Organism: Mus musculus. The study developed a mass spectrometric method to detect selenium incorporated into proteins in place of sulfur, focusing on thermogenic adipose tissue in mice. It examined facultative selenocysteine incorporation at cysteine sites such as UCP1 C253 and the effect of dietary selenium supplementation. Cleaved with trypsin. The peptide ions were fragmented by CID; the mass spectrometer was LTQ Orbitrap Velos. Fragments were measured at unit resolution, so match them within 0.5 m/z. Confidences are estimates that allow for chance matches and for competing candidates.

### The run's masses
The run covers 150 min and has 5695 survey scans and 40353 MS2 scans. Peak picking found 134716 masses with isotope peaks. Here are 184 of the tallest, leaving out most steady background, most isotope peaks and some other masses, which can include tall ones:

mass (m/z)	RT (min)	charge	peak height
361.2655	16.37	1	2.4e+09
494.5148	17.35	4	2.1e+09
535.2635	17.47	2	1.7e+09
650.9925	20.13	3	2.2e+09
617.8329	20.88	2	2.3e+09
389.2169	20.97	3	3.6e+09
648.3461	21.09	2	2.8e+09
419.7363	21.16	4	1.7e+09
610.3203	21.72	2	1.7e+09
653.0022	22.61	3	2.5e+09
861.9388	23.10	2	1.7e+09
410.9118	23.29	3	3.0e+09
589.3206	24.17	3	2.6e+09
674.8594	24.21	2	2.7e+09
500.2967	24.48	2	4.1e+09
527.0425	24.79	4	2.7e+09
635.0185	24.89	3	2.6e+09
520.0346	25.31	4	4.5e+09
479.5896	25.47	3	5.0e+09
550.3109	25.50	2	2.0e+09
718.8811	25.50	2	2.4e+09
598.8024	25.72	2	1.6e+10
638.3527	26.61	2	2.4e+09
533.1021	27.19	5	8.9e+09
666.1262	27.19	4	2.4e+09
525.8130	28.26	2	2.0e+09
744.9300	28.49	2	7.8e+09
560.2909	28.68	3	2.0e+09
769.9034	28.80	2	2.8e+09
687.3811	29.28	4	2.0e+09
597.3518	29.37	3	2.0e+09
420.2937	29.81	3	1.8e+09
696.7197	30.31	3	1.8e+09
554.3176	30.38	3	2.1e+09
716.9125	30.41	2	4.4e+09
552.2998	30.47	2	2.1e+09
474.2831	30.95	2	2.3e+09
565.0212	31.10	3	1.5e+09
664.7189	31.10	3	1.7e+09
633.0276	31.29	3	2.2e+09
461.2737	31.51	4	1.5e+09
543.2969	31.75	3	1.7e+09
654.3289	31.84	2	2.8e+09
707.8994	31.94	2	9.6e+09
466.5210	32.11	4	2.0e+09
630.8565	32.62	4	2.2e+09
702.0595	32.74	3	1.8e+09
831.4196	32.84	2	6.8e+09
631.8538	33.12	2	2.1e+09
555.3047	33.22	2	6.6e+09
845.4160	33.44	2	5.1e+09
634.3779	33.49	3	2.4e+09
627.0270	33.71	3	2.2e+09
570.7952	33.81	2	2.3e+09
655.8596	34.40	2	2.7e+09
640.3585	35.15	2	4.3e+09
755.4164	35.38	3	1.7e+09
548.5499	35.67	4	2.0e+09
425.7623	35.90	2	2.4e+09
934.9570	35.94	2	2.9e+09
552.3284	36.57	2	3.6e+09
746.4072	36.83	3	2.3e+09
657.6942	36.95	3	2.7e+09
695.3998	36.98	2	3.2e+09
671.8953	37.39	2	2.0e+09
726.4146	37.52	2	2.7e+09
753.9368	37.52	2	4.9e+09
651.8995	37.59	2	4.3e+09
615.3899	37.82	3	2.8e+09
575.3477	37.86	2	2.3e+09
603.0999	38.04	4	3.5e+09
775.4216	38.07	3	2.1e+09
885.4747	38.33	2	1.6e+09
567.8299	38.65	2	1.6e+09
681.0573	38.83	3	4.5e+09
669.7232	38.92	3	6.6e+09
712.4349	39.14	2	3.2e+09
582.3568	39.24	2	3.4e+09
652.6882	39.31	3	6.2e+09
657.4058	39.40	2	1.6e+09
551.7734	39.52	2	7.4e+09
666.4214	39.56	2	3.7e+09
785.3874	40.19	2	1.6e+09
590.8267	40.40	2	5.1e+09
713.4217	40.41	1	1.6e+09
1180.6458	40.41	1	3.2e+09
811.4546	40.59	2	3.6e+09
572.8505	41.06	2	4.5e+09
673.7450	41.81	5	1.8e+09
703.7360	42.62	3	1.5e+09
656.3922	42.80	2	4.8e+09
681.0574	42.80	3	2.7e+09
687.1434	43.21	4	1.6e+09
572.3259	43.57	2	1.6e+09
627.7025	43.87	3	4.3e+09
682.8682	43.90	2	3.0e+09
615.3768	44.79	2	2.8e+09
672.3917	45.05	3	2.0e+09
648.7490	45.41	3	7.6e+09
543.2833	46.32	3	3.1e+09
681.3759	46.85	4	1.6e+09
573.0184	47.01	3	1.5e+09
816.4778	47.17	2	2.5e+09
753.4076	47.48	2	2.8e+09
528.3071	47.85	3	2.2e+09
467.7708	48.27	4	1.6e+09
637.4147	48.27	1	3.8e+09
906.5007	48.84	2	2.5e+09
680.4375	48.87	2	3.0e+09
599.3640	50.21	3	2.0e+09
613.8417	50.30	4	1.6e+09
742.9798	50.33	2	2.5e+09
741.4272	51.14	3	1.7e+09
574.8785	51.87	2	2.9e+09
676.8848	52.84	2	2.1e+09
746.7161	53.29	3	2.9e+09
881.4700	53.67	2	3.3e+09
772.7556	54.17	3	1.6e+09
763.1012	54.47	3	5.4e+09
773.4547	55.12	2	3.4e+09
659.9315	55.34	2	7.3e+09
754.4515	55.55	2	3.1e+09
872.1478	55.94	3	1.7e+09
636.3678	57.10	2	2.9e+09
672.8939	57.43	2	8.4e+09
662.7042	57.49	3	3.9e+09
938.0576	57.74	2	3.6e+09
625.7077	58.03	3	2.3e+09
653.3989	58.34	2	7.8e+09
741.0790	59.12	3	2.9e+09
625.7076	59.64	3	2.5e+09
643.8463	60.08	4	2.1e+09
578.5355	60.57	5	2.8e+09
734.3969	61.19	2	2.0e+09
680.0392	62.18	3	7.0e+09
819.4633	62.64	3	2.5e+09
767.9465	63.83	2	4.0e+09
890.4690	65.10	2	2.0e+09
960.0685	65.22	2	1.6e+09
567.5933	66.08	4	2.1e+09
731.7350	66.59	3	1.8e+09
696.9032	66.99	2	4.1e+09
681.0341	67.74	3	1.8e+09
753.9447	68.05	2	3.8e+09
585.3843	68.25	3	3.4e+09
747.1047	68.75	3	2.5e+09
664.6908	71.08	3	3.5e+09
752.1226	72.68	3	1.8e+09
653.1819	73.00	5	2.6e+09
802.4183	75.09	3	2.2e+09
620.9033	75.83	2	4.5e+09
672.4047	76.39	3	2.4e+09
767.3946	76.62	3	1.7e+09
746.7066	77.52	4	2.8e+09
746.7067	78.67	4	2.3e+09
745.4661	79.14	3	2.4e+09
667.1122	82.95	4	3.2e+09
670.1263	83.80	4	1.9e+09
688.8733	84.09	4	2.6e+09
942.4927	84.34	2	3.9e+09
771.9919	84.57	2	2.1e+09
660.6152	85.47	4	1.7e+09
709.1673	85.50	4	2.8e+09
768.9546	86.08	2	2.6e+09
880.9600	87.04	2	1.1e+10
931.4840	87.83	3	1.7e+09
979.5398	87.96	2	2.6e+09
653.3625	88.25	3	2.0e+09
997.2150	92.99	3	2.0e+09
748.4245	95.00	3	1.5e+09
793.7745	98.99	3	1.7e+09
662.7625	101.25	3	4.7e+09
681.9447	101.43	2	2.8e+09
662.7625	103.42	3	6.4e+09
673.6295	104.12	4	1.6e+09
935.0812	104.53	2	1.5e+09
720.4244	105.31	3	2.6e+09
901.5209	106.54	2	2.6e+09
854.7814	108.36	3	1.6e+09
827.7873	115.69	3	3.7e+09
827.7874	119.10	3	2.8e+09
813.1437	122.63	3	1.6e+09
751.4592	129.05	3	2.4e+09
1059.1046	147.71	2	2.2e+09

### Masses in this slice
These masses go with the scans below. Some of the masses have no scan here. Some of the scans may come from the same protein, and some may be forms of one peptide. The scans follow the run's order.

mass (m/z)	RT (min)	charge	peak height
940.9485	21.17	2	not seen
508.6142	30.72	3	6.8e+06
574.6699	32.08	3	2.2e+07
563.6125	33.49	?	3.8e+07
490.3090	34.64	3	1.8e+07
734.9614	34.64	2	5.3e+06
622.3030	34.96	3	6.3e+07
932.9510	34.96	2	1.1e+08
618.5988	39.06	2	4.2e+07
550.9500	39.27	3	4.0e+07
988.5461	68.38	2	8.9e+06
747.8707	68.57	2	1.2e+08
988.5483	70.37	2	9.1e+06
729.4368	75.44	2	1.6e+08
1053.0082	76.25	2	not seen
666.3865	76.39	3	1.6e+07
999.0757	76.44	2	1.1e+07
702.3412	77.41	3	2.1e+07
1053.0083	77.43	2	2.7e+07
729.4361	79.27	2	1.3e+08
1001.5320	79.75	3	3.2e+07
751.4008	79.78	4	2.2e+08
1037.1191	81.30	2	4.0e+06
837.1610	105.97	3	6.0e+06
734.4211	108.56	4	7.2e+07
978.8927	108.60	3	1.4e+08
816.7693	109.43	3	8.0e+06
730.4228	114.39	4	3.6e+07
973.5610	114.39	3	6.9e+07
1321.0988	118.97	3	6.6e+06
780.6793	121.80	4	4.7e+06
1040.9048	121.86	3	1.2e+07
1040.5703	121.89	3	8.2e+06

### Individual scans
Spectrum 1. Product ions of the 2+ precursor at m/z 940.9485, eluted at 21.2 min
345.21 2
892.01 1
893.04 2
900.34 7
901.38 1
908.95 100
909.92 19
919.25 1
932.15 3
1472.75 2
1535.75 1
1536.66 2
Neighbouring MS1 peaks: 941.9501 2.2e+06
Ion assignments:
ion	m/z
y14	1536.66
b1 +(tmt)-D	345.21
b12	1535.75
p-H2O²⁺	932.15
Sequence: (tmt)-DGSGNQMLQVM(ox)ENGR
Conf.: 50%
Alternative assignments: (tmt)-DGSGNQM(ox)LQVMENGR, probability 5%

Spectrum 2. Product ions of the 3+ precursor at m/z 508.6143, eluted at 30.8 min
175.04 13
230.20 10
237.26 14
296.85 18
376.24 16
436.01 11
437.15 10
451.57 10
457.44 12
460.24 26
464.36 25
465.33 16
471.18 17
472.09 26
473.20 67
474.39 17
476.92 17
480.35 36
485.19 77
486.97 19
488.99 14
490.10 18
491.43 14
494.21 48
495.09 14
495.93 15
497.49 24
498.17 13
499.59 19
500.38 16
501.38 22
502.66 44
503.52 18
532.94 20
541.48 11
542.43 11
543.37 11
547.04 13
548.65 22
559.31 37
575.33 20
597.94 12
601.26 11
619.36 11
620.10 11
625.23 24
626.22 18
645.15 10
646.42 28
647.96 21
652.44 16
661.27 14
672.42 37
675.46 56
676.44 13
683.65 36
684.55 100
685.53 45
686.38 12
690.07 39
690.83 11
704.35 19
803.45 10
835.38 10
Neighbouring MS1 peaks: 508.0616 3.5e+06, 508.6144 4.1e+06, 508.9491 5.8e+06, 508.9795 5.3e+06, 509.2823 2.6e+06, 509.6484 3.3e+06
Ion assignments:
ion	m/z
y1 +R	175.04
y8²⁺	532.94
b3 +(tmt)-TEV	559.31
b4 +L	672.42
b5 +M	803.45
b9²⁺	675.46
y4-NH3	575.33
b2 or y3-H2O	460.24
p-H2O³⁺	502.66
Sequence: (tmt)-TEVLMENFRR
Conf.: 99%

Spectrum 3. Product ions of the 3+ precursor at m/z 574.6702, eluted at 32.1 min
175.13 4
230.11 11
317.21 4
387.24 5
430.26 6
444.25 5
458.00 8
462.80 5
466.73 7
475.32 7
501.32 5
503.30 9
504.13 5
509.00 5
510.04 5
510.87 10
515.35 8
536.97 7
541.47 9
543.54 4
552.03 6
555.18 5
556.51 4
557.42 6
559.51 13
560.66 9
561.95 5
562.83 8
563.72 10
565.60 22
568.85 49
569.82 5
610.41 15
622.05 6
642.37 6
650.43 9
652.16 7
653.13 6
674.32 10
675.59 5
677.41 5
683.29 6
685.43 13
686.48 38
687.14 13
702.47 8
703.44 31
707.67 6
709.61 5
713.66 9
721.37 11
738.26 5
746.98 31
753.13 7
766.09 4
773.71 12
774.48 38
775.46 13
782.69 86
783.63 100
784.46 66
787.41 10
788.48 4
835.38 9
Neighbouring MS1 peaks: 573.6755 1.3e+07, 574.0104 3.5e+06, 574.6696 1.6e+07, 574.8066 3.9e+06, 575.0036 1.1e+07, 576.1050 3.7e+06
Ion assignments:
ion	m/z
y1 +R	175.13
y4 +GLK(tmt)	702.47
y5 +A	773.71
y5²⁺	387.24
y6²⁺ +N	444.25
y7²⁺ +N	501.32
y8²⁺ +A	536.97
y9²⁺ +F	610.41
y10²⁺ +W	703.44
b1 +(tmt)-S	317.21
b2 +W	503.30
b3 +F	650.43
b4 +A	721.37
b5 +N	835.38
b7²⁺ +NA	510.87
b10²⁺ +GLK(tmt)	774.48
y2-NH3	515.35
y4-NH3	685.43
p-H2O³⁺	568.85
Sequence: (tmt)-SWFANNAGLK(tmt)R
Conf.: 99%

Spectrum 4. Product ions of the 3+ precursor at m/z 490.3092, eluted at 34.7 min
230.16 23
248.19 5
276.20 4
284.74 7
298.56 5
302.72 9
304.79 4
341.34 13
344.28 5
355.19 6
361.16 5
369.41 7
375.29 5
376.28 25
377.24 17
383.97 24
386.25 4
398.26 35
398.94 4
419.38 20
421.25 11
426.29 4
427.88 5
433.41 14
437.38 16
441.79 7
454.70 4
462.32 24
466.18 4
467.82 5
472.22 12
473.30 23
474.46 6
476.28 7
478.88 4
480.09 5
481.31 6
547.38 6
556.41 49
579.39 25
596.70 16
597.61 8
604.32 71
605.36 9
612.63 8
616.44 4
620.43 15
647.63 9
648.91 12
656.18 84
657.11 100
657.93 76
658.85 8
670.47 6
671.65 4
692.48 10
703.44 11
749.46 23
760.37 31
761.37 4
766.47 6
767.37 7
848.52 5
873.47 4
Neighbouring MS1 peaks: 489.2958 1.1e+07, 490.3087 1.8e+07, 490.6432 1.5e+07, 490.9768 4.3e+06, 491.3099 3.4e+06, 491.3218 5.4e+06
Ion assignments:
ion	m/z
y1 +K(tmt)	376.28
y2 +C(nem)	604.32
y2²⁺	302.72
y3 +V	703.44
y4 +G	760.37
y5 +L	873.47
y5²⁺	437.38
b1 +(tmt)-R	386.25
b5	766.47
b5²⁺	383.97
b6²⁺ +V	433.41
b7²⁺ +C(nem)	547.38
b3-NH3	579.39
b4-NH3	692.48
b5-NH3	749.46
b6-NH3	848.52
y2+i	605.36
y4+i	761.37
Sequence: (tmt)-RPLLGVC(nem)K(tmt)
Conf.: 99%

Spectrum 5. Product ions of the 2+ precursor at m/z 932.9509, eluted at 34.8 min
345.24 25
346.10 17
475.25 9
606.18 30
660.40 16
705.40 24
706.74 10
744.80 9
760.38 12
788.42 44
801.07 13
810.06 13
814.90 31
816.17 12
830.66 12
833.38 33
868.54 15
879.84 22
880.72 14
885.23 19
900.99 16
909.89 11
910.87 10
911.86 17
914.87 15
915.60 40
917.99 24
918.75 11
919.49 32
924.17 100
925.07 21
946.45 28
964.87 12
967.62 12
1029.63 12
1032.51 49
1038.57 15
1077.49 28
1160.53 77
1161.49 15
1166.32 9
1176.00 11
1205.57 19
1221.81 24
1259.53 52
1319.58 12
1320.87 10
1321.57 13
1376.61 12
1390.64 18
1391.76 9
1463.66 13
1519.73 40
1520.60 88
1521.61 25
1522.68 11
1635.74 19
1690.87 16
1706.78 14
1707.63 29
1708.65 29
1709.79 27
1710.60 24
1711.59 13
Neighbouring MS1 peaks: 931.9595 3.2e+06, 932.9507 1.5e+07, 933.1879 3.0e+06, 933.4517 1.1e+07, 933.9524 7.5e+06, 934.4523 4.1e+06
Ion assignments:
ion	m/z
y4	475.25
y5 +M	606.18
y6 +V	705.40
y7 +Q	833.38
y8 +L	946.45
y9 +M	1077.49
y10 +Q	1205.57
y11 +N	1319.58
y12 +G	1376.61
y13 +S	1463.66
y14 +G	1520.60
b1 +(tmt)-D	345.24
b5	660.40
b6 +Q	788.42
b7 +M	919.49
b8 +L	1032.51
b9 +Q	1160.53
b10 +V	1259.53
b11 +M	1390.64
b12 +E	1519.73
b14 +NG	1690.87
a6	760.38
p-H2O²⁺	924.17
b9+i	1161.49
b11+i	1391.76
y14+i	1521.61
Sequence: (tmt)-DGSGNQMLQVMENGR
Conf.: 99%

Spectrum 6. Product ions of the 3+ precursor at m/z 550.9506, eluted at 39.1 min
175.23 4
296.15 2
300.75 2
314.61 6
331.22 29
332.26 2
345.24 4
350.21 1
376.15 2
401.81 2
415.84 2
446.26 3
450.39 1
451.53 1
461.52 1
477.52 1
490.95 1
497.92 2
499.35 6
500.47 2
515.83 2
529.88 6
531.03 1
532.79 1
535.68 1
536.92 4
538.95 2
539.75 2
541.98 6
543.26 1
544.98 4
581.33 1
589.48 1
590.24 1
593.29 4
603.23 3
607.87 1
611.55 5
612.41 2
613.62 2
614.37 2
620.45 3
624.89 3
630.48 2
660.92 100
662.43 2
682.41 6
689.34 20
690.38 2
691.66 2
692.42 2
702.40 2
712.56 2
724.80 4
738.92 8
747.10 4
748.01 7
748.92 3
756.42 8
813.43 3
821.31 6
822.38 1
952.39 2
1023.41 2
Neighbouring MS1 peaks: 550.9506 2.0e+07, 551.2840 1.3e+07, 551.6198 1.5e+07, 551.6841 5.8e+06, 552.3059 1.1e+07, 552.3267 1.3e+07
Ion assignments:
ion	m/z
y1 +R	175.23
y3 +GV	331.22
y4 +D	446.26
y5 +F	593.29
y6 +C(nem)	821.31
y7 +M	952.39
y8 +A	1023.41
b2 +(tmt)-RL	499.35
b6²⁺	529.88
b7²⁺ +F	603.23
b8²⁺ +D	660.92
b9²⁺ +G	689.34
b10²⁺ +V	738.92
b4-NH3	682.41
b5-NH3	813.43
b2+i	500.47
y6+i	822.38
Sequence: (tmt)-RLEAMC(nem)FDGVR
Conf.: 99%

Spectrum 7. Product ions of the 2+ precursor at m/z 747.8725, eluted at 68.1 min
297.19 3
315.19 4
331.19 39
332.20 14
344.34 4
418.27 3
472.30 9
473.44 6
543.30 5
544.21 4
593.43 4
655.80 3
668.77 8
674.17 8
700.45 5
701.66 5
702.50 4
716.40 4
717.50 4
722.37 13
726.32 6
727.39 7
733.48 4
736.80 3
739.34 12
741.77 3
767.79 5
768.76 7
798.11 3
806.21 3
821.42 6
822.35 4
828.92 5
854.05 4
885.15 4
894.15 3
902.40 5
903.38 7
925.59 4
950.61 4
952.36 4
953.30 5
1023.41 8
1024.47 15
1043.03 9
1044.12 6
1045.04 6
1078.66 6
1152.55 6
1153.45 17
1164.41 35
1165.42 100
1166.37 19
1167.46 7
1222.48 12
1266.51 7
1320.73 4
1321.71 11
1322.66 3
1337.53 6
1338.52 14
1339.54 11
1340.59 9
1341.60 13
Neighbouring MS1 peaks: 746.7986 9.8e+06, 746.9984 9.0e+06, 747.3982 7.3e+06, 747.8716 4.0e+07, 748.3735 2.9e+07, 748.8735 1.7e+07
Relative to scan 6, this peptide measures about 156.10 Da lighter. Shared peaks include scan 6's y3, y6, y7 and y8.
Ion assignments:
ion	m/z
y3 +GVR	331.19
y5²⁺ +FD	297.19
y6 +C(nem)	821.42
y7 +M	952.36
y8 +A	1023.41
y9 +E	1152.55
b2 +(tmt)-LE	472.30
b3 +A	543.30
b4 +M	674.17
b5 +C(nem)	902.40
b7 +FD	1164.41
b9 +GV	1320.73
a1	315.19
Sequence: (tmt)-LEAMC(nem)FDGVR
Conf.: 99%

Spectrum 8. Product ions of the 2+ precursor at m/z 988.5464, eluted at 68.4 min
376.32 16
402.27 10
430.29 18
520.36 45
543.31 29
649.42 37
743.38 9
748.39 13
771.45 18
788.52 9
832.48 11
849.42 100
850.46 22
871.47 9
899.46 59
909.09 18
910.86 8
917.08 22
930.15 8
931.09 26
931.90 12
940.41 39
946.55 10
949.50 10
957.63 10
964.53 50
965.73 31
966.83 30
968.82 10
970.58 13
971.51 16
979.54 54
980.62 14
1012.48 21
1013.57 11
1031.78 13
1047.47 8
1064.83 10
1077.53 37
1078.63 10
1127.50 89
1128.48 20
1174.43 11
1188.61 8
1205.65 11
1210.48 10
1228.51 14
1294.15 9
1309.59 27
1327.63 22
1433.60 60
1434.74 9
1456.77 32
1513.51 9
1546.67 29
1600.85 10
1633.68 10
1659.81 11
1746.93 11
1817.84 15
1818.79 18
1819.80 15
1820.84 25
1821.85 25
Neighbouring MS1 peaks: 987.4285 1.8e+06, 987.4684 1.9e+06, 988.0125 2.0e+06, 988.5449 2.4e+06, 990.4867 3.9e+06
Ion assignments:
ion	m/z
y1 +K(tmt)	376.32
y3 +GS	520.36
y4 +E	649.42
y5 +V	748.39
y6 +T	849.42
y7 +D	964.53
y8 +I	1077.53
y9 +Q	1205.65
y10 +C(nem)	1433.60
y11 +I	1546.67
y12 +I	1659.81
b2 +(tmt)-SI	430.29
b3 +I	543.31
b4 +C(nem)	771.45
b5 +Q	899.46
b6 +I	1012.48
b7 +D	1127.50
b8 +T	1228.51
b9 +V	1327.63
b10 +E	1456.77
b12 +GS	1600.85
y9-NH3	1188.61
b8-H2O	1210.48
b9-H2O	1309.59
a2	402.27
a4	743.38
a5	871.47
p-H2O²⁺	979.54
y6+i	850.46
y7+i	965.73
b6+i	1013.57
y8+i	1078.63
b7+i	1128.48
y10+i	1434.74
Sequence: (tmt)-SIIC(nem)QIDTVEGSK(tmt)
Conf.: 99%

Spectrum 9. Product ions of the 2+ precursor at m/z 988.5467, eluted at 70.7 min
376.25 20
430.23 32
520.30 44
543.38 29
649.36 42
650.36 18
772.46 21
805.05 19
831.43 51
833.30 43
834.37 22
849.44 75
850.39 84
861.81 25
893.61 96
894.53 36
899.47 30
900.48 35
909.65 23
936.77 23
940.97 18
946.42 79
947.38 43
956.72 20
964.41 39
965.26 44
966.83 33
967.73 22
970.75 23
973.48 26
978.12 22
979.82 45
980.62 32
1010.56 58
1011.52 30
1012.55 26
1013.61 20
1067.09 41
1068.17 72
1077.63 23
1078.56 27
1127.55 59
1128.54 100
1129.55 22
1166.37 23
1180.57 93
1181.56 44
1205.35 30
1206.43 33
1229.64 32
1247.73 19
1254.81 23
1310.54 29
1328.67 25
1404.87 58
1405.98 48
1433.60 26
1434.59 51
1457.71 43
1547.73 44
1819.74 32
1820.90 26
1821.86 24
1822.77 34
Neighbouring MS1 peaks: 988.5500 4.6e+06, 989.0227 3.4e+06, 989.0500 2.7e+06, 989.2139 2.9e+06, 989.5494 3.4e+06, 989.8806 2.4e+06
Same precursor as scan 8, but 2 min later. The peaks in common include scan 8's b7, y1, y3, y4, y6, y7, y8 and y10.
Ion assignments:
ion	m/z
y1 +K(tmt)	376.25
y3 +GS	520.30
y4 +E	649.36
y6 +TV	849.44
y7 +D	964.41
y8 +I	1077.63
y10 +C(nem)Q	1433.60
b2 +(tmt)-SI	430.23
b3 +I	543.38
b5 +C(nem)Q	899.47
b6 +I	1012.55
b7 +D	1127.55
p-H2O²⁺	979.82
y4+i	650.36
b6+i	1013.61
Sequence: (tmt)-SIIC(nem)QIDTVEGSK(tmt)
Conf.: 99%

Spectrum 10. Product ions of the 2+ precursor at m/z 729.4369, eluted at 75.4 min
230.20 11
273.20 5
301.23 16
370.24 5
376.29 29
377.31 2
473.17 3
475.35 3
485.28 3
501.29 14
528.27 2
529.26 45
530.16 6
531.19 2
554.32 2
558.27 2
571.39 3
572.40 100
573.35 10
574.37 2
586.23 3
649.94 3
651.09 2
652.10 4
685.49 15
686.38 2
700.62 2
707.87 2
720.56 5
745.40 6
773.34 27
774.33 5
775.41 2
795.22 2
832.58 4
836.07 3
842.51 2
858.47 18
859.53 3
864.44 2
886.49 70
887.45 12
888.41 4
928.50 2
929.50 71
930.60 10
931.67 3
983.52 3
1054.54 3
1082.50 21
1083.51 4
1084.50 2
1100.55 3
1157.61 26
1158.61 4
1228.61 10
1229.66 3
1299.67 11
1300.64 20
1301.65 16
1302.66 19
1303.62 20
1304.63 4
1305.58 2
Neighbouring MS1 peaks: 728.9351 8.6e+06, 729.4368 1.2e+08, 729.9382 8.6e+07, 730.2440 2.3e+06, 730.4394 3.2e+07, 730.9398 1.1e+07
Ion assignments:
ion	m/z
y1 +K(tmt)	376.29
y2 +V	475.35
y3 +P	572.40
y4 +L	685.49
y5 +F	832.58
y6 +P	929.50
y7 +C(nem)	1157.61
b1 +(tmt)-A	301.23
b2 +C(nem)	529.26
b4 +PF	773.34
b5 +L	886.49
b6 +P	983.52
b7 +V	1082.50
a1	273.20
a2	501.29
a4	745.40
a5	858.47
a7	1054.54
p-H2O²⁺	720.56
y1+i	377.31
b2+i	530.16
y3+i	573.35
y4+i	686.38
b4+i	774.33
b5+i	887.45
y6+i	930.60
b7+i	1083.51
y7+i	1158.61
Sequence: (tmt)-AC(nem)PFLPVK(tmt)
Conf.: 99%

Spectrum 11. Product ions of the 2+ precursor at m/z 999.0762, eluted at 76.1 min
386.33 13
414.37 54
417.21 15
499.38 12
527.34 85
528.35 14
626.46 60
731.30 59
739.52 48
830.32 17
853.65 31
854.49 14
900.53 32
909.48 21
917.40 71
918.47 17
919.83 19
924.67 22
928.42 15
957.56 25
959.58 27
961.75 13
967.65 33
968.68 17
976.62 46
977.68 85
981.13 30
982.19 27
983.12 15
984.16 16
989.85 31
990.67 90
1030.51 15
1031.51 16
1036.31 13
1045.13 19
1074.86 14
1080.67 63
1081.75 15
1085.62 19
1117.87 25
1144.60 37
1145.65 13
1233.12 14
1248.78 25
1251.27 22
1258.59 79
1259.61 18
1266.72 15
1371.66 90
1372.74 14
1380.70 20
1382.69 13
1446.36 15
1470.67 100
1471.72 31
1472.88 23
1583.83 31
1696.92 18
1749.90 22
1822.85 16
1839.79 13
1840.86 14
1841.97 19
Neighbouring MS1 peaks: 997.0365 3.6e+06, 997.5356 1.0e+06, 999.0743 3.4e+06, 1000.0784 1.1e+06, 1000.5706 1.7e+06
Ion assignments:
ion	m/z
y3 +NQR	417.21
y6 +NAE	731.30
y7 +V	830.32
y8 +S	917.40
y9 +L	1030.51
y10 +N	1144.60
y11 +N	1258.59
y12 +L	1371.66
y13 +V	1470.67
y14 +I	1583.83
y15 +L	1696.92
b2 +(tmt)-AL	414.37
b3 +I	527.34
b4 +V	626.46
b5 +L	739.52
b6 +N	853.65
b7 +N	967.65
b8 +L	1080.67
b10 +SV	1266.72
b11 +N	1380.70
b15	1822.85
b10-H2O	1248.78
a2	386.33
a3	499.38
p-H2O²⁺	989.85
b3+i	528.35
b6+i	854.49
y8+i	918.47
b7+i	968.68
b8+i	1081.75
y10+i	1145.65
y11+i	1259.61
y12+i	1372.74
y13+i	1471.72
Sequence: (tmt)-ALIVLNNLSVNAENQR
Conf.: 99%

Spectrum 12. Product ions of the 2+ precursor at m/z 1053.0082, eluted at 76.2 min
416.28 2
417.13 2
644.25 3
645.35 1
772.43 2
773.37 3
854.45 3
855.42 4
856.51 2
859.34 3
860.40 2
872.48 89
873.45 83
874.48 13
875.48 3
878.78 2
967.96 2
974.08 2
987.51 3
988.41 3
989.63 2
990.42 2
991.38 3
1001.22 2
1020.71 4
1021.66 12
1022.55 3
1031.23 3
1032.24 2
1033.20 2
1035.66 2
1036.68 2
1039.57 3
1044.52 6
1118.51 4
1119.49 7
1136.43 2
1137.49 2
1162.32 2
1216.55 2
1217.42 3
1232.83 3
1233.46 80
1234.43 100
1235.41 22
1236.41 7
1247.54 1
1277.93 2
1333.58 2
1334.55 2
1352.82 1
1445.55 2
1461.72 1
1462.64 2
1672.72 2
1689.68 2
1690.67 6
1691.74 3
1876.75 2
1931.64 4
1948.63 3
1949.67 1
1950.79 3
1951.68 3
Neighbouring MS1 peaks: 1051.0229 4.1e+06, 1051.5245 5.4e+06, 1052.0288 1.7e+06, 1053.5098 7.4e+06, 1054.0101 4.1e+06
Ion assignments:
ion	m/z
y8	872.48
y9 +D	987.51
b1 +(tmt)-W	416.28
b2 +C(nem)	644.25
b3 +Q	772.43
b4 +S	859.34
b5 +M	990.42
b6 +Q	1118.51
b7 +D	1233.46
y8-H2O	854.45
y8-NH3	855.42
b7-NH3	1216.55
b2+i	645.35
y8-NH3+i	856.51
b4+i	860.40
Sequence: (tmt)-WC(nem)QSMQDPSASLLER
Conf.: 99%

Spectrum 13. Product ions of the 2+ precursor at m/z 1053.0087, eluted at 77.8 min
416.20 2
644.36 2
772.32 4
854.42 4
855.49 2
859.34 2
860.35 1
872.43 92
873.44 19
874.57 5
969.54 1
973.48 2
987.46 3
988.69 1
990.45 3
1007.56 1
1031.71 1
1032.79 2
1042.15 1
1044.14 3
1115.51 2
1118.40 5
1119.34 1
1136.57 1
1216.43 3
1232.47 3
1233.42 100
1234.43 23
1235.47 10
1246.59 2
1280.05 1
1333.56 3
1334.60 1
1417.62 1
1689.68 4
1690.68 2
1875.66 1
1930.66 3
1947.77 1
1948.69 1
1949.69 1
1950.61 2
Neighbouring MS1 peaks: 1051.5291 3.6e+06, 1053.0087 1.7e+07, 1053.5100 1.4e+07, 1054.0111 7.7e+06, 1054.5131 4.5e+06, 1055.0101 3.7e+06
Same precursor as scan 12, but 2 min later. The peaks in common include that scan's b1, b3, b4, b5, b6, b7, y8 and y9.
Ion assignments:
ion	m/z
y8	872.43
y9 +D	987.46
y11 +MQ	1246.59
y12 +S	1333.56
y14 +C(nem)Q	1689.68
b1 +(tmt)-W	416.20
b3 +C(nem)Q	772.32
b4 +S	859.34
b5 +M	990.45
b6 +Q	1118.40
b7 +D	1233.42
b9 +PS	1417.62
b14	1930.66
y8-H2O	854.42
b5-NH3	973.48
b7-NH3	1216.43
p-H2O²⁺	1044.14
b4+i	860.35
y8+i	873.44
b6+i	1119.34
b7+i	1234.43
y12+i	1334.60
y14+i	1690.68
Sequence: (tmt)-WC(nem)QSMQDPSASLLER
Conf.: 99%

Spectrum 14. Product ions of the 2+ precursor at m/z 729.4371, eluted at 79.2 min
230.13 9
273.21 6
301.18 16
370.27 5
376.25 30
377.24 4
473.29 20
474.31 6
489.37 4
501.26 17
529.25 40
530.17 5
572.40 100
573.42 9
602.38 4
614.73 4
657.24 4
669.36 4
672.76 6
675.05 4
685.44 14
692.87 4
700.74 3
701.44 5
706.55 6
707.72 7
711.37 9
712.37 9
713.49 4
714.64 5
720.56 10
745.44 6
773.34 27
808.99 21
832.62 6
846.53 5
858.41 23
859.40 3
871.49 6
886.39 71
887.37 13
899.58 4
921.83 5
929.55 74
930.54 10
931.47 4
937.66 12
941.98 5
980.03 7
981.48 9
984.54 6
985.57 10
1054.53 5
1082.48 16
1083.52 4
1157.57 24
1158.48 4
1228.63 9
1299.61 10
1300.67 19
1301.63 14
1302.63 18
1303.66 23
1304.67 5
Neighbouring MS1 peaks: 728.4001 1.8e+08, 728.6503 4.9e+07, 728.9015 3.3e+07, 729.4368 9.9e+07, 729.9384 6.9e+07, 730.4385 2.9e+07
Same precursor as scan 10, but 4 min later. Recurring here: that scan's b5, b7, y1, y3, y4, y5, y6 and y7.
Ion assignments:
ion	m/z
y1 +K(tmt)	376.25
y3 +PV	572.40
y4 +L	685.44
y5 +F	832.62
y6 +P	929.55
y7 +C(nem)	1157.57
b1 +(tmt)-A	301.18
b2 +C(nem)	529.25
b4 +PF	773.34
b5 +L	886.39
b7 +PV	1082.48
a1	273.21
a2	501.26
a4	745.44
a5	858.41
a7	1054.53
p-H2O²⁺	720.56
y1+i	377.24
b2+i	530.17
y3+i	573.42
b5+i	887.37
y6+i	930.54
b7+i	1083.52
y7+i	1158.48
Sequence: (tmt)-AC(nem)PFLPVK(tmt)
Conf.: 99%

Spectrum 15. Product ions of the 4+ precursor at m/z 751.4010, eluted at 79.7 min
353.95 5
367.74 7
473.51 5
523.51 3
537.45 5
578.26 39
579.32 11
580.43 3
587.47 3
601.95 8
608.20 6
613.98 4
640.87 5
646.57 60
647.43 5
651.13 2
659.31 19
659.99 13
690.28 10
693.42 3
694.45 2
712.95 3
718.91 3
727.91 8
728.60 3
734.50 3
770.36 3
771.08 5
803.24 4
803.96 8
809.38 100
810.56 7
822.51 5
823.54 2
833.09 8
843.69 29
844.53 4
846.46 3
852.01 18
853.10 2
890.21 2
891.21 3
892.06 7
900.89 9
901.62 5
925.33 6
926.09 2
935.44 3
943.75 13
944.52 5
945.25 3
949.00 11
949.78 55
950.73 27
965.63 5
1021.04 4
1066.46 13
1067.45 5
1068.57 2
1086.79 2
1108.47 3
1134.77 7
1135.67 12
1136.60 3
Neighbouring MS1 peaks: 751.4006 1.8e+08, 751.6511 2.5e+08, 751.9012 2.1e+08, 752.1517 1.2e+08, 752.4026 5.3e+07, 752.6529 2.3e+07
Ion assignments:
ion	m/z
y5	578.26
y6 +D	693.42
y7 +E	822.51
y8 +I	935.44
y9 +M	1066.46
y12²⁺ +FK(tmt)D	843.69
y14²⁺ +ED	965.63
b1 +(tmt)-K(tmt)	587.47
b2 +F	734.50
b7²⁺	659.31
b10³⁺ +FK(tmt)D	646.57
b11³⁺ +M	690.28
b14³⁺ +IED	809.38
b16³⁺ +AG	852.01
b18³⁺ +FQ	943.75
y13²⁺ or b17³⁺	900.89
y5+i	579.32
y7+i	823.54
y9+i	1067.45
Sequence: (tmt)-K(tmt)FPNQEDFK(tmt)DMIEDAGFQR
Conf.: 99%

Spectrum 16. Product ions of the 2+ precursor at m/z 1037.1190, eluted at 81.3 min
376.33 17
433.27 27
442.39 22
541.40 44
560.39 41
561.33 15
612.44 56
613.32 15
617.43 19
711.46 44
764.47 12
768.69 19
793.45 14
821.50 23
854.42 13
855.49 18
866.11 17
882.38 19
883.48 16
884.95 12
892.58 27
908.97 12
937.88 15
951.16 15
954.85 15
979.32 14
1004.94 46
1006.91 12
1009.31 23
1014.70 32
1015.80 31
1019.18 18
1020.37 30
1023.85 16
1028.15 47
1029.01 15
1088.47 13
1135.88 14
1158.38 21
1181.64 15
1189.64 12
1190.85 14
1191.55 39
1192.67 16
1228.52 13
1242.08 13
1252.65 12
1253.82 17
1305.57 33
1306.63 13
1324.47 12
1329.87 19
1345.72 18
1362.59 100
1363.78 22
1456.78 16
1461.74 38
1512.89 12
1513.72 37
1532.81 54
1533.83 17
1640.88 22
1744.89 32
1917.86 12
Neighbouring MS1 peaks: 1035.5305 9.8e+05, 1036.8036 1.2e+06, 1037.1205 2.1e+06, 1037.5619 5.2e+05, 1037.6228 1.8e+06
Ion assignments:
ion	m/z
y1 +K(tmt)	376.33
y2 +G	433.27
y4 +AI	617.43
y5 +F	764.47
y6 +G	821.50
y7 +A	892.58
y9 +GA	1020.37
y11 +GN	1191.55
y12 +N	1305.57
y13 +G	1362.59
y14 +V	1461.74
y15 +A	1532.81
y17 +LV	1744.89
b2 +(tmt)-VL	442.39
b3 +V	541.40
b4 +A	612.44
b5 +V	711.46
b6 +G	768.69
b7 +N	882.38
b11	1181.64
b12 +A	1252.65
b14 +GF	1456.78
b16 +AI	1640.88
y13-NH3	1345.72
a7	854.42
p-H2O²⁺	1028.15
b4+i	613.32
y11+i	1192.67
y12+i	1306.63
y13+i	1363.78
y15+i	1533.83
Sequence: (tmt)-VLVAVGNGNGAAGFAIGK(tmt)
Conf.: 99%

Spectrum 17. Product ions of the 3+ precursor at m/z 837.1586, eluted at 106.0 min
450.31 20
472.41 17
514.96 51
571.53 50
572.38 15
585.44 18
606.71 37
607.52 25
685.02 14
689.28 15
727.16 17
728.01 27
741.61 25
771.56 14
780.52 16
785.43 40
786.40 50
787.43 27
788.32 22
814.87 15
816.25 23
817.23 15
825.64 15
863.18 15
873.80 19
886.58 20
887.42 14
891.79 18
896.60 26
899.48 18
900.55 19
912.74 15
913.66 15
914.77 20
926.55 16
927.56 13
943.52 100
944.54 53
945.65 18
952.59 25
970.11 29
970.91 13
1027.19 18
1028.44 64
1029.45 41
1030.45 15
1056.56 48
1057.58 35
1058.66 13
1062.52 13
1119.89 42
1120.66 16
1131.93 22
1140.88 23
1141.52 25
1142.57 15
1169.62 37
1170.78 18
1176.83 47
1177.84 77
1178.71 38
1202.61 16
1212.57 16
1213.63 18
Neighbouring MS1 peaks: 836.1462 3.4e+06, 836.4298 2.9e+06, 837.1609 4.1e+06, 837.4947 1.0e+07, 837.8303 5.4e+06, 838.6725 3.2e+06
Ion assignments:
ion	m/z
y5	785.43
y6 +T	886.58
y7 +G	943.52
y7²⁺	472.41
y8 +I	1056.56
y9 +L	1169.62
y9²⁺	585.44
y11²⁺ +AQ	685.02
y12²⁺ +L	741.61
y16²⁺	970.11
b4	786.40
b5 +L	899.48
b6 +E	1028.44
b7 +L	1141.52
b8 +A	1212.57
b16²⁺	1119.89
y15²⁺ or y7-NH3	926.55
b4+i	787.43
y6+i	887.42
y7+i	944.54
b6+i	1029.45
y8+i	1057.58
b7+i	1142.57
y9+i	1170.78
Sequence: (tmt)-C(nem)ISQLELAQLIGTGVK(tmt)PR
Conf.: 99%

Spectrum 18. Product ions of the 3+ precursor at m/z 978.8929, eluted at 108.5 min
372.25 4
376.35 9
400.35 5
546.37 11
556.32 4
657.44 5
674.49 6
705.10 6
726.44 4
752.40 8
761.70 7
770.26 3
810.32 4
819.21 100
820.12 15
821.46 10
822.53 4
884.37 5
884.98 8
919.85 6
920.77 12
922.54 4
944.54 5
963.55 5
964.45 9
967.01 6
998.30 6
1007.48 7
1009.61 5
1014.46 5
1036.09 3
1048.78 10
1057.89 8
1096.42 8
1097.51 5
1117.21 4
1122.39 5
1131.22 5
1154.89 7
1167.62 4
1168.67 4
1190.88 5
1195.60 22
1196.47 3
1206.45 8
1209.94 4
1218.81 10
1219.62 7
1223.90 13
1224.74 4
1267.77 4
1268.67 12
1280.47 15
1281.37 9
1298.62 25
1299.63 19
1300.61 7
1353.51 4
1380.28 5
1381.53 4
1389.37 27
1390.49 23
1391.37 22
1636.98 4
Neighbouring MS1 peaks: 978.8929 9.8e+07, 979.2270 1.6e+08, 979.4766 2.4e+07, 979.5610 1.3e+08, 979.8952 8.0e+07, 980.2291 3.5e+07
Ion assignments:
ion	m/z
y1 +K(tmt)	376.35
y3 +GI	546.37
y4 +Q	674.49
y5 +F	821.46
y6 +T	922.54
y7 +S	1009.61
y9 +AS	1167.62
y10 +M	1298.62
y20²⁺	1154.89
y22²⁺ +GA	1218.81
y23²⁺ +V	1268.67
b2 +(tmt)-GL	400.35
b4 +VG	556.32
b6 +AV	726.44
b13²⁺	705.10
b15 +ID	1636.98
b15²⁺	819.21
b16²⁺ +M	884.37
b18²⁺ +AS	963.55
b21²⁺ +STF	1131.22
b22²⁺ +Q	1195.60
b23²⁺ +G	1223.90
b24²⁺ +I	1280.47
y4-NH3	657.44
b14-H2O²⁺	752.40
b20-H2O²⁺	1048.78
a2	372.25
y5+i	822.53
y10+i	1299.63
Sequence: (tmt)-GLVGAVTRPTGGIIDMASSTFQGIK(tmt)
Conf.: 99%

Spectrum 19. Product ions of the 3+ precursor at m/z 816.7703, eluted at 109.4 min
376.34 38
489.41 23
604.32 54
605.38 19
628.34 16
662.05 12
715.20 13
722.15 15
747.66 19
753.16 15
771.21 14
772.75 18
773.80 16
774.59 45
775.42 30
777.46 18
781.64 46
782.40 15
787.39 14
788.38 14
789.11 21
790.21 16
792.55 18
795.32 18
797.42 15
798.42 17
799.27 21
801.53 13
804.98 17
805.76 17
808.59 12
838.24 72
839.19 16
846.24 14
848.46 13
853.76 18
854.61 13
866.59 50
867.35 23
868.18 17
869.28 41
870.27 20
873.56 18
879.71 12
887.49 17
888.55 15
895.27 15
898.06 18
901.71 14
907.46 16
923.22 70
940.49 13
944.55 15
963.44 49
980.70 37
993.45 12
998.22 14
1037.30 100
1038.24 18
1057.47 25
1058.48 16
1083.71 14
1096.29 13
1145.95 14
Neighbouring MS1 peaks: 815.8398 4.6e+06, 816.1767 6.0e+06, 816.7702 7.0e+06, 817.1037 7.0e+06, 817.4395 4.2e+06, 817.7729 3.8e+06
Ion assignments:
ion	m/z
y1 +K(tmt)	376.34
y2 +L	489.41
y3 +D	604.32
y5 +GL	774.59
y6 +V	873.56
y11²⁺	753.16
y12²⁺ +G	781.64
y19²⁺	1096.29
b6	628.34
b9 +STA	887.49
b10 +G	944.55
b11 +L	1057.47
b16²⁺	838.24
b17²⁺ +G	866.59
b18²⁺ +L	923.22
b19²⁺ +D	980.70
b20²⁺ +L	1037.30
b8-H2O	798.42
b14²⁺ or b7	715.20
y3+i	605.38
b11+i	1058.48
Sequence: (ac)-SQVAAESTAGLDQQFVGLDLK(tmt)
Conf.: 99%

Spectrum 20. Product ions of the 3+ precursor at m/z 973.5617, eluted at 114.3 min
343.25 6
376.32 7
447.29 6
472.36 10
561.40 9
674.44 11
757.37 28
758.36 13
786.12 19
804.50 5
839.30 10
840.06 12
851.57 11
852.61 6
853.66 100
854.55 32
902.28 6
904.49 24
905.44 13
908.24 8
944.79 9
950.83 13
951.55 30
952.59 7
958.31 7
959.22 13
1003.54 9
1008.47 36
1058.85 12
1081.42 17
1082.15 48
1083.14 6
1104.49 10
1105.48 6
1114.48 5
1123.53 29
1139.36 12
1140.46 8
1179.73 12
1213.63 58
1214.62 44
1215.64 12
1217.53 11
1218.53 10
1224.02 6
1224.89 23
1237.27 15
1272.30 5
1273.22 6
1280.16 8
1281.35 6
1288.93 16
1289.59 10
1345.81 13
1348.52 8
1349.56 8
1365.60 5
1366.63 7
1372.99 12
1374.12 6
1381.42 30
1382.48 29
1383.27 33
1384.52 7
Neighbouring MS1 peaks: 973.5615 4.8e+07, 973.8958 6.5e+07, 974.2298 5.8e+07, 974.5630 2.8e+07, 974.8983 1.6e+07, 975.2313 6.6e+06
Ion assignments:
ion	m/z
y1 +K(tmt)	376.32
y2 +A	447.29
y3 +N	561.40
y4 +I	674.44
y6 +TE	904.49
y7 +V	1003.54
y9 +PL	1213.63
y10²⁺ +K(tmt)	786.12
y11²⁺ +M	851.57
y12²⁺ +I	908.24
y15²⁺ +SEM	1081.42
y16²⁺ +D	1139.36
y18²⁺ +GL	1224.02
y19²⁺ +E	1288.93
b1 +(tmt)-I	343.25
b2 +E	472.36
b5 +GLD	757.37
b8 +SEM	1104.49
b9 +I	1217.53
b10 +M	1348.52
b11²⁺ +K(tmt)	853.66
b12²⁺ +P	902.28
b14²⁺ +LV	1008.47
b15²⁺ +T	1058.85
b16²⁺ +E	1123.53
b17²⁺ +I	1179.73
b19²⁺ +NA	1272.30
b5+i	758.36
y6+i	905.44
b8+i	1105.48
y9+i	1214.62
b10+i	1349.56
Sequence: (tmt)-IEGLDSEMIMK(tmt)PLVTEINAK(tmt)
Conf.: 99%

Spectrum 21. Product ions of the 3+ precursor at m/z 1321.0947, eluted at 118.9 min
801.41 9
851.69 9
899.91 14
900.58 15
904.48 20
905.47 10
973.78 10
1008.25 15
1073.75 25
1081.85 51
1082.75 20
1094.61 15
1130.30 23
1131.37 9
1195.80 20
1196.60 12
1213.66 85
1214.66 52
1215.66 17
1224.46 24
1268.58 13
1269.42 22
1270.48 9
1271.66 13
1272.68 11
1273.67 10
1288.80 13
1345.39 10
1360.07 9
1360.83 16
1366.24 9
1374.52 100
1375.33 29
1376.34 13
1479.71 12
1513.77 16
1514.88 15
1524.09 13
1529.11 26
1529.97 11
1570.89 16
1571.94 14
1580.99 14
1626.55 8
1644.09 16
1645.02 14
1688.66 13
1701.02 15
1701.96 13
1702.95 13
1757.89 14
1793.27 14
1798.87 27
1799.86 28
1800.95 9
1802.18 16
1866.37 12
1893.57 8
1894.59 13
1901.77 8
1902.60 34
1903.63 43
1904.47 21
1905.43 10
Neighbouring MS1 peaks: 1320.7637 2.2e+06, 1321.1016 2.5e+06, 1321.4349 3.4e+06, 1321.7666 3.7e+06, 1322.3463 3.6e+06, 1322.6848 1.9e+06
Ion assignments:
ion	m/z
y6	904.48
y9 +PLV	1213.66
y10 +K(tmt)	1570.89
y11 +M	1701.96
y11²⁺	851.69
y13²⁺ +MI	973.78
y15²⁺ +SE	1081.85
y18²⁺ +GLD	1224.46
y19²⁺ +E	1288.80
y20²⁺ +I	1345.39
y21²⁺ +K(tmt)	1524.09
y24²⁺ +SEI	1688.66
y26²⁺ +NI	1802.18
b12²⁺	900.58
b18²⁺	1374.52
b20²⁺ +PL	1479.71
b24²⁺	1701.02
b25²⁺ +N	1757.89
y6+i	905.47
y9+i	1214.66
y10+i	1571.94
y11+i	1702.95
Sequence: (tmt)-Q(deam)NISEIK(tmt)IEGLDSEMIMK(tmt)PLVTEINAK(tmt)
Conf.: 45%
Alternative assignments: (tmt)-QNISEIK(tmt)IEGLDSEMIMK(tmt)PLVTEINAK(tmt) isolated at M+1, probability 30%; (tmt)-QN(deam)ISEIK(tmt)IEGLDSEMIMK(tmt)PLVTEINAK(tmt), probability 15%

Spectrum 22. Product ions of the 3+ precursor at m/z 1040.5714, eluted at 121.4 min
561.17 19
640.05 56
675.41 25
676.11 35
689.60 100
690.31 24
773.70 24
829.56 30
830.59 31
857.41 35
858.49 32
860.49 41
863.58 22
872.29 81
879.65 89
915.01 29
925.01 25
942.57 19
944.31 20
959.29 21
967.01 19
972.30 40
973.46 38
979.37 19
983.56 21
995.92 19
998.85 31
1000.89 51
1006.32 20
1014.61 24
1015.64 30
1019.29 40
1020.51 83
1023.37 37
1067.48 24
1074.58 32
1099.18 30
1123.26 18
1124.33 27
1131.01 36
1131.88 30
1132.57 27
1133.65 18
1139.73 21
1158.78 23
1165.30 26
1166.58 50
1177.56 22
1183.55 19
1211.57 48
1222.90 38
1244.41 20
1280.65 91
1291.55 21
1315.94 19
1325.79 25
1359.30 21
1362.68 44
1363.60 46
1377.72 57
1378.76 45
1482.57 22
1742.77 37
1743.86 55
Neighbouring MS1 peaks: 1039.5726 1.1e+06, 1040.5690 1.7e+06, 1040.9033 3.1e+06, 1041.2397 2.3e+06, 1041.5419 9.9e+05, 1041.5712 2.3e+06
Ion assignments:
ion	m/z
y5	561.17
y8 +ALD	860.49
y9 +L	973.46
y11 +GF	1177.56
y12 +N	1291.55
y13 +A	1362.68
y17	1742.77
y17²⁺	872.29
y20²⁺ +PGV	998.85
y23²⁺ +PLG	1132.57
b6	857.41
b8 +PL	1067.48
b11²⁺ +GPG	640.05
b12 +V	1377.72
b12²⁺	689.60
b14²⁺ +PA	773.70
b16²⁺ +LV	879.65
b17²⁺ +A	915.01
b18²⁺ +N	972.30
b19²⁺ +G	1000.89
b21²⁺ +FL	1131.01
b22²⁺ +A	1166.58
b23²⁺ +L	1222.90
b24²⁺ +D	1280.65
b25²⁺ +A	1315.94
b26²⁺ +S	1359.30
y23-H2O²⁺	1123.26
y13+i	1363.60
b12+i	1378.76
Sequence: (tmt)-DRGEAVPLGPGVPALVANGFLALDASNNR
Conf.: 99%

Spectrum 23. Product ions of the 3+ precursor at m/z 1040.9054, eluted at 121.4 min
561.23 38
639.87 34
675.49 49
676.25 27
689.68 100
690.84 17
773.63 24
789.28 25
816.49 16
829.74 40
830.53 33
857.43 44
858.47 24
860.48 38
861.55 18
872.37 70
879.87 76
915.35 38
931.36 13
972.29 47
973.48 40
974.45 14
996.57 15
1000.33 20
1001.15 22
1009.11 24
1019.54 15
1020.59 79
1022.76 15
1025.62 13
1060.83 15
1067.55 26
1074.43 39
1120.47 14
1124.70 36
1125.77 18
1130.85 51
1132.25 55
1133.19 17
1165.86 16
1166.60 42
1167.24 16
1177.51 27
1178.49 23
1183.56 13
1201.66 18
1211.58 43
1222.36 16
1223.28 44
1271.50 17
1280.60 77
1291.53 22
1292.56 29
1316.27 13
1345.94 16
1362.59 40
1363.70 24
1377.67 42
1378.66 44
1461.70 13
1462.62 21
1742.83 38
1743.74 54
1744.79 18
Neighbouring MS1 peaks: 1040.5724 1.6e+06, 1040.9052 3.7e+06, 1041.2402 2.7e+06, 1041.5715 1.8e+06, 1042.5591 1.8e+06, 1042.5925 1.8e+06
Compared with scan 22, the neutral mass is about 1.00 Da heavier. Recurring here: that scan's b22²⁺, b23²⁺, b24²⁺, b25²⁺, y5, y8, y11 and y17²⁺.
Ion assignments:
ion	m/z
y5	561.23
y7 +LD	789.28
y8 +A	860.48
y10 +FL	1120.47
y11 +G	1177.51
y12 +N(deam)	1292.56
y14 +VA	1462.62
y17 +PAL	1743.74
y17²⁺	872.37
b6	857.43
b8 +PL	1067.55
b9 +G	1124.70
b11²⁺ +PG	639.87
b12 +V	1377.67
b12²⁺	689.68
b14²⁺ +PA	773.63
b15²⁺ +L	829.74
b16²⁺ +V	879.87
b17²⁺ +A	915.35
b18²⁺ +N(deam)	972.29
b19²⁺ +G	1001.15
b20²⁺ +F	1074.43
b21²⁺ +L	1130.85
b22²⁺ +A	1166.60
b23²⁺ +L	1223.28
b24²⁺ +D	1280.60
b25²⁺ +A	1316.27
b6+i	858.47
y8+i	861.55
b9+i	1125.77
y11+i	1178.49
b12+i	1378.66
y17+i	1744.79
Sequence: (tmt)-DRGEAVPLGPGVPALVAN(deam)GFLALDASNNR
Conf.: 55%
Alternative assignments: (tmt)-DRGEAVPLGPGVPALVANGFLALDASNNR isolated at M+1, probability 35%

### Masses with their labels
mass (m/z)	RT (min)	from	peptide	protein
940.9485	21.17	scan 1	(tmt)-DGSGNQMLQVM(ox)ENGR (uncertain)	Vps13a, if the peptide is right
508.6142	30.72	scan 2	(tmt)-TEVLMENFRR	Ruvbl1
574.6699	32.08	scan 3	(tmt)-SWFANNAGLK(tmt)R	Bcas3
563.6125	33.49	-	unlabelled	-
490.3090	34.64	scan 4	(tmt)-RPLLGVC(nem)K(tmt)	Bcas3
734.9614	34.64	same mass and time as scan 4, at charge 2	(tmt)-RPLLGVC(nem)K(tmt)	Bcas3
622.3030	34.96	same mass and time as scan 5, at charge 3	(tmt)-DGSGNQMLQVMENGR	Vps13a
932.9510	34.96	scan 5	(tmt)-DGSGNQMLQVMENGR	Vps13a
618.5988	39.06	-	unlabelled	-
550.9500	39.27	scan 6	(tmt)-RLEAMC(nem)FDGVR	Eif1a
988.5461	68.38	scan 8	(tmt)-SIIC(nem)QIDTVEGSK(tmt)	Vps13a
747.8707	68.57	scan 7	(tmt)-LEAMC(nem)FDGVR	Eif1a
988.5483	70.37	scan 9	(tmt)-SIIC(nem)QIDTVEGSK(tmt)	Vps13a
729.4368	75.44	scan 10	(tmt)-AC(nem)PFLPVK(tmt)	Vps13a
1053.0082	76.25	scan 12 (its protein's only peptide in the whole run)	(tmt)-WC(nem)QSMQDPSASLLER	Crot (rests on one peptide)
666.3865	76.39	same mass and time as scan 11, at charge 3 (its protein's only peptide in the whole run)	(tmt)-ALIVLNNLSVNAENQR	Armcx3 (rests on one peptide)
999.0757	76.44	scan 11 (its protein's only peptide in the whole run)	(tmt)-ALIVLNNLSVNAENQR	Armcx3 (rests on one peptide)
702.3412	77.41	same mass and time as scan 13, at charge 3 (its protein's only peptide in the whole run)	(tmt)-WC(nem)QSMQDPSASLLER	Crot (rests on one peptide)
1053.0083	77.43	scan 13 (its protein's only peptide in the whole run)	(tmt)-WC(nem)QSMQDPSASLLER	Crot (rests on one peptide)
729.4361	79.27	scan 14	(tmt)-AC(nem)PFLPVK(tmt)	Vps13a
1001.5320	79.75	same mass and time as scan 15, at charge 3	(tmt)-K(tmt)FPNQEDFK(tmt)DMIEDAGFQR	Coq5
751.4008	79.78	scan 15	(tmt)-K(tmt)FPNQEDFK(tmt)DMIEDAGFQR	Coq5
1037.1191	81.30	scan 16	(tmt)-VLVAVGNGNGAAGFAIGK(tmt)	Mrps5
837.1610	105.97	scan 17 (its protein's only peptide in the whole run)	(tmt)-C(nem)ISQLELAQLIGTGVK(tmt)PR	Arfgef1 (rests on one peptide)
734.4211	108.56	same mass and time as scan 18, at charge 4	(tmt)-GLVGAVTRPTGGIIDMASSTFQGIK(tmt)	Vps13a
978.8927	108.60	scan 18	(tmt)-GLVGAVTRPTGGIIDMASSTFQGIK(tmt)	Vps13a
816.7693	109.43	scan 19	(ac)-SQVAAESTAGLDQQFVGLDLK(tmt)	Ddx3y
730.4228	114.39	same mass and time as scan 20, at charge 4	(tmt)-IEGLDSEMIMK(tmt)PLVTEINAK(tmt)	Vps13a
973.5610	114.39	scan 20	(tmt)-IEGLDSEMIMK(tmt)PLVTEINAK(tmt)	Vps13a
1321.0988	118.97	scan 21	(tmt)-Q(deam)NISEIK(tmt)IEGLDSEMIMK(tmt)PLVTEINAK(tmt) (modification uncertain)	Vps13a
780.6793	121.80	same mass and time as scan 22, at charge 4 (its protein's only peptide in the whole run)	(tmt)-DRGEAVPLGPGVPALVANGFLALDASNNR	Kiaa2013 (rests on one peptide)
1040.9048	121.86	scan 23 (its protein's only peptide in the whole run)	(tmt)-DRGEAVPLGPGVPALVAN(deam)GFLALDASNNR (uncertain)	Kiaa2013 (rests on one peptide)
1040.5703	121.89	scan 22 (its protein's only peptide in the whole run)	(tmt)-DRGEAVPLGPGVPALVANGFLALDASNNR	Kiaa2013 (rests on one peptide)

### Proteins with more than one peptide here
- Scans 3 and 4: 2 peptides of BCAS3 microtubule associated cell migration factor (Bcas3, Q8CCN5). These scans cover residues 146-153 and 590-600 of its 928 residues.
- Scans 5, 8, 9, 10, 14, 18, 20 and 21: 6 peptides of Intermembrane lipid transfer protein VPS13A (Vps13a, Q5H8C4). These scans cover residues 1066-1092, 1600-1607, 1969-1981, 2993-3017 and 3047-3061 of its 3166 residues. Scan 1 may belong here too.
- Scans 6 and 7: 2 peptides of Eukaryotic translation initiation factor 1A (Eif1a, Q60872). These scans cover residues 46-56 of its 144 residues.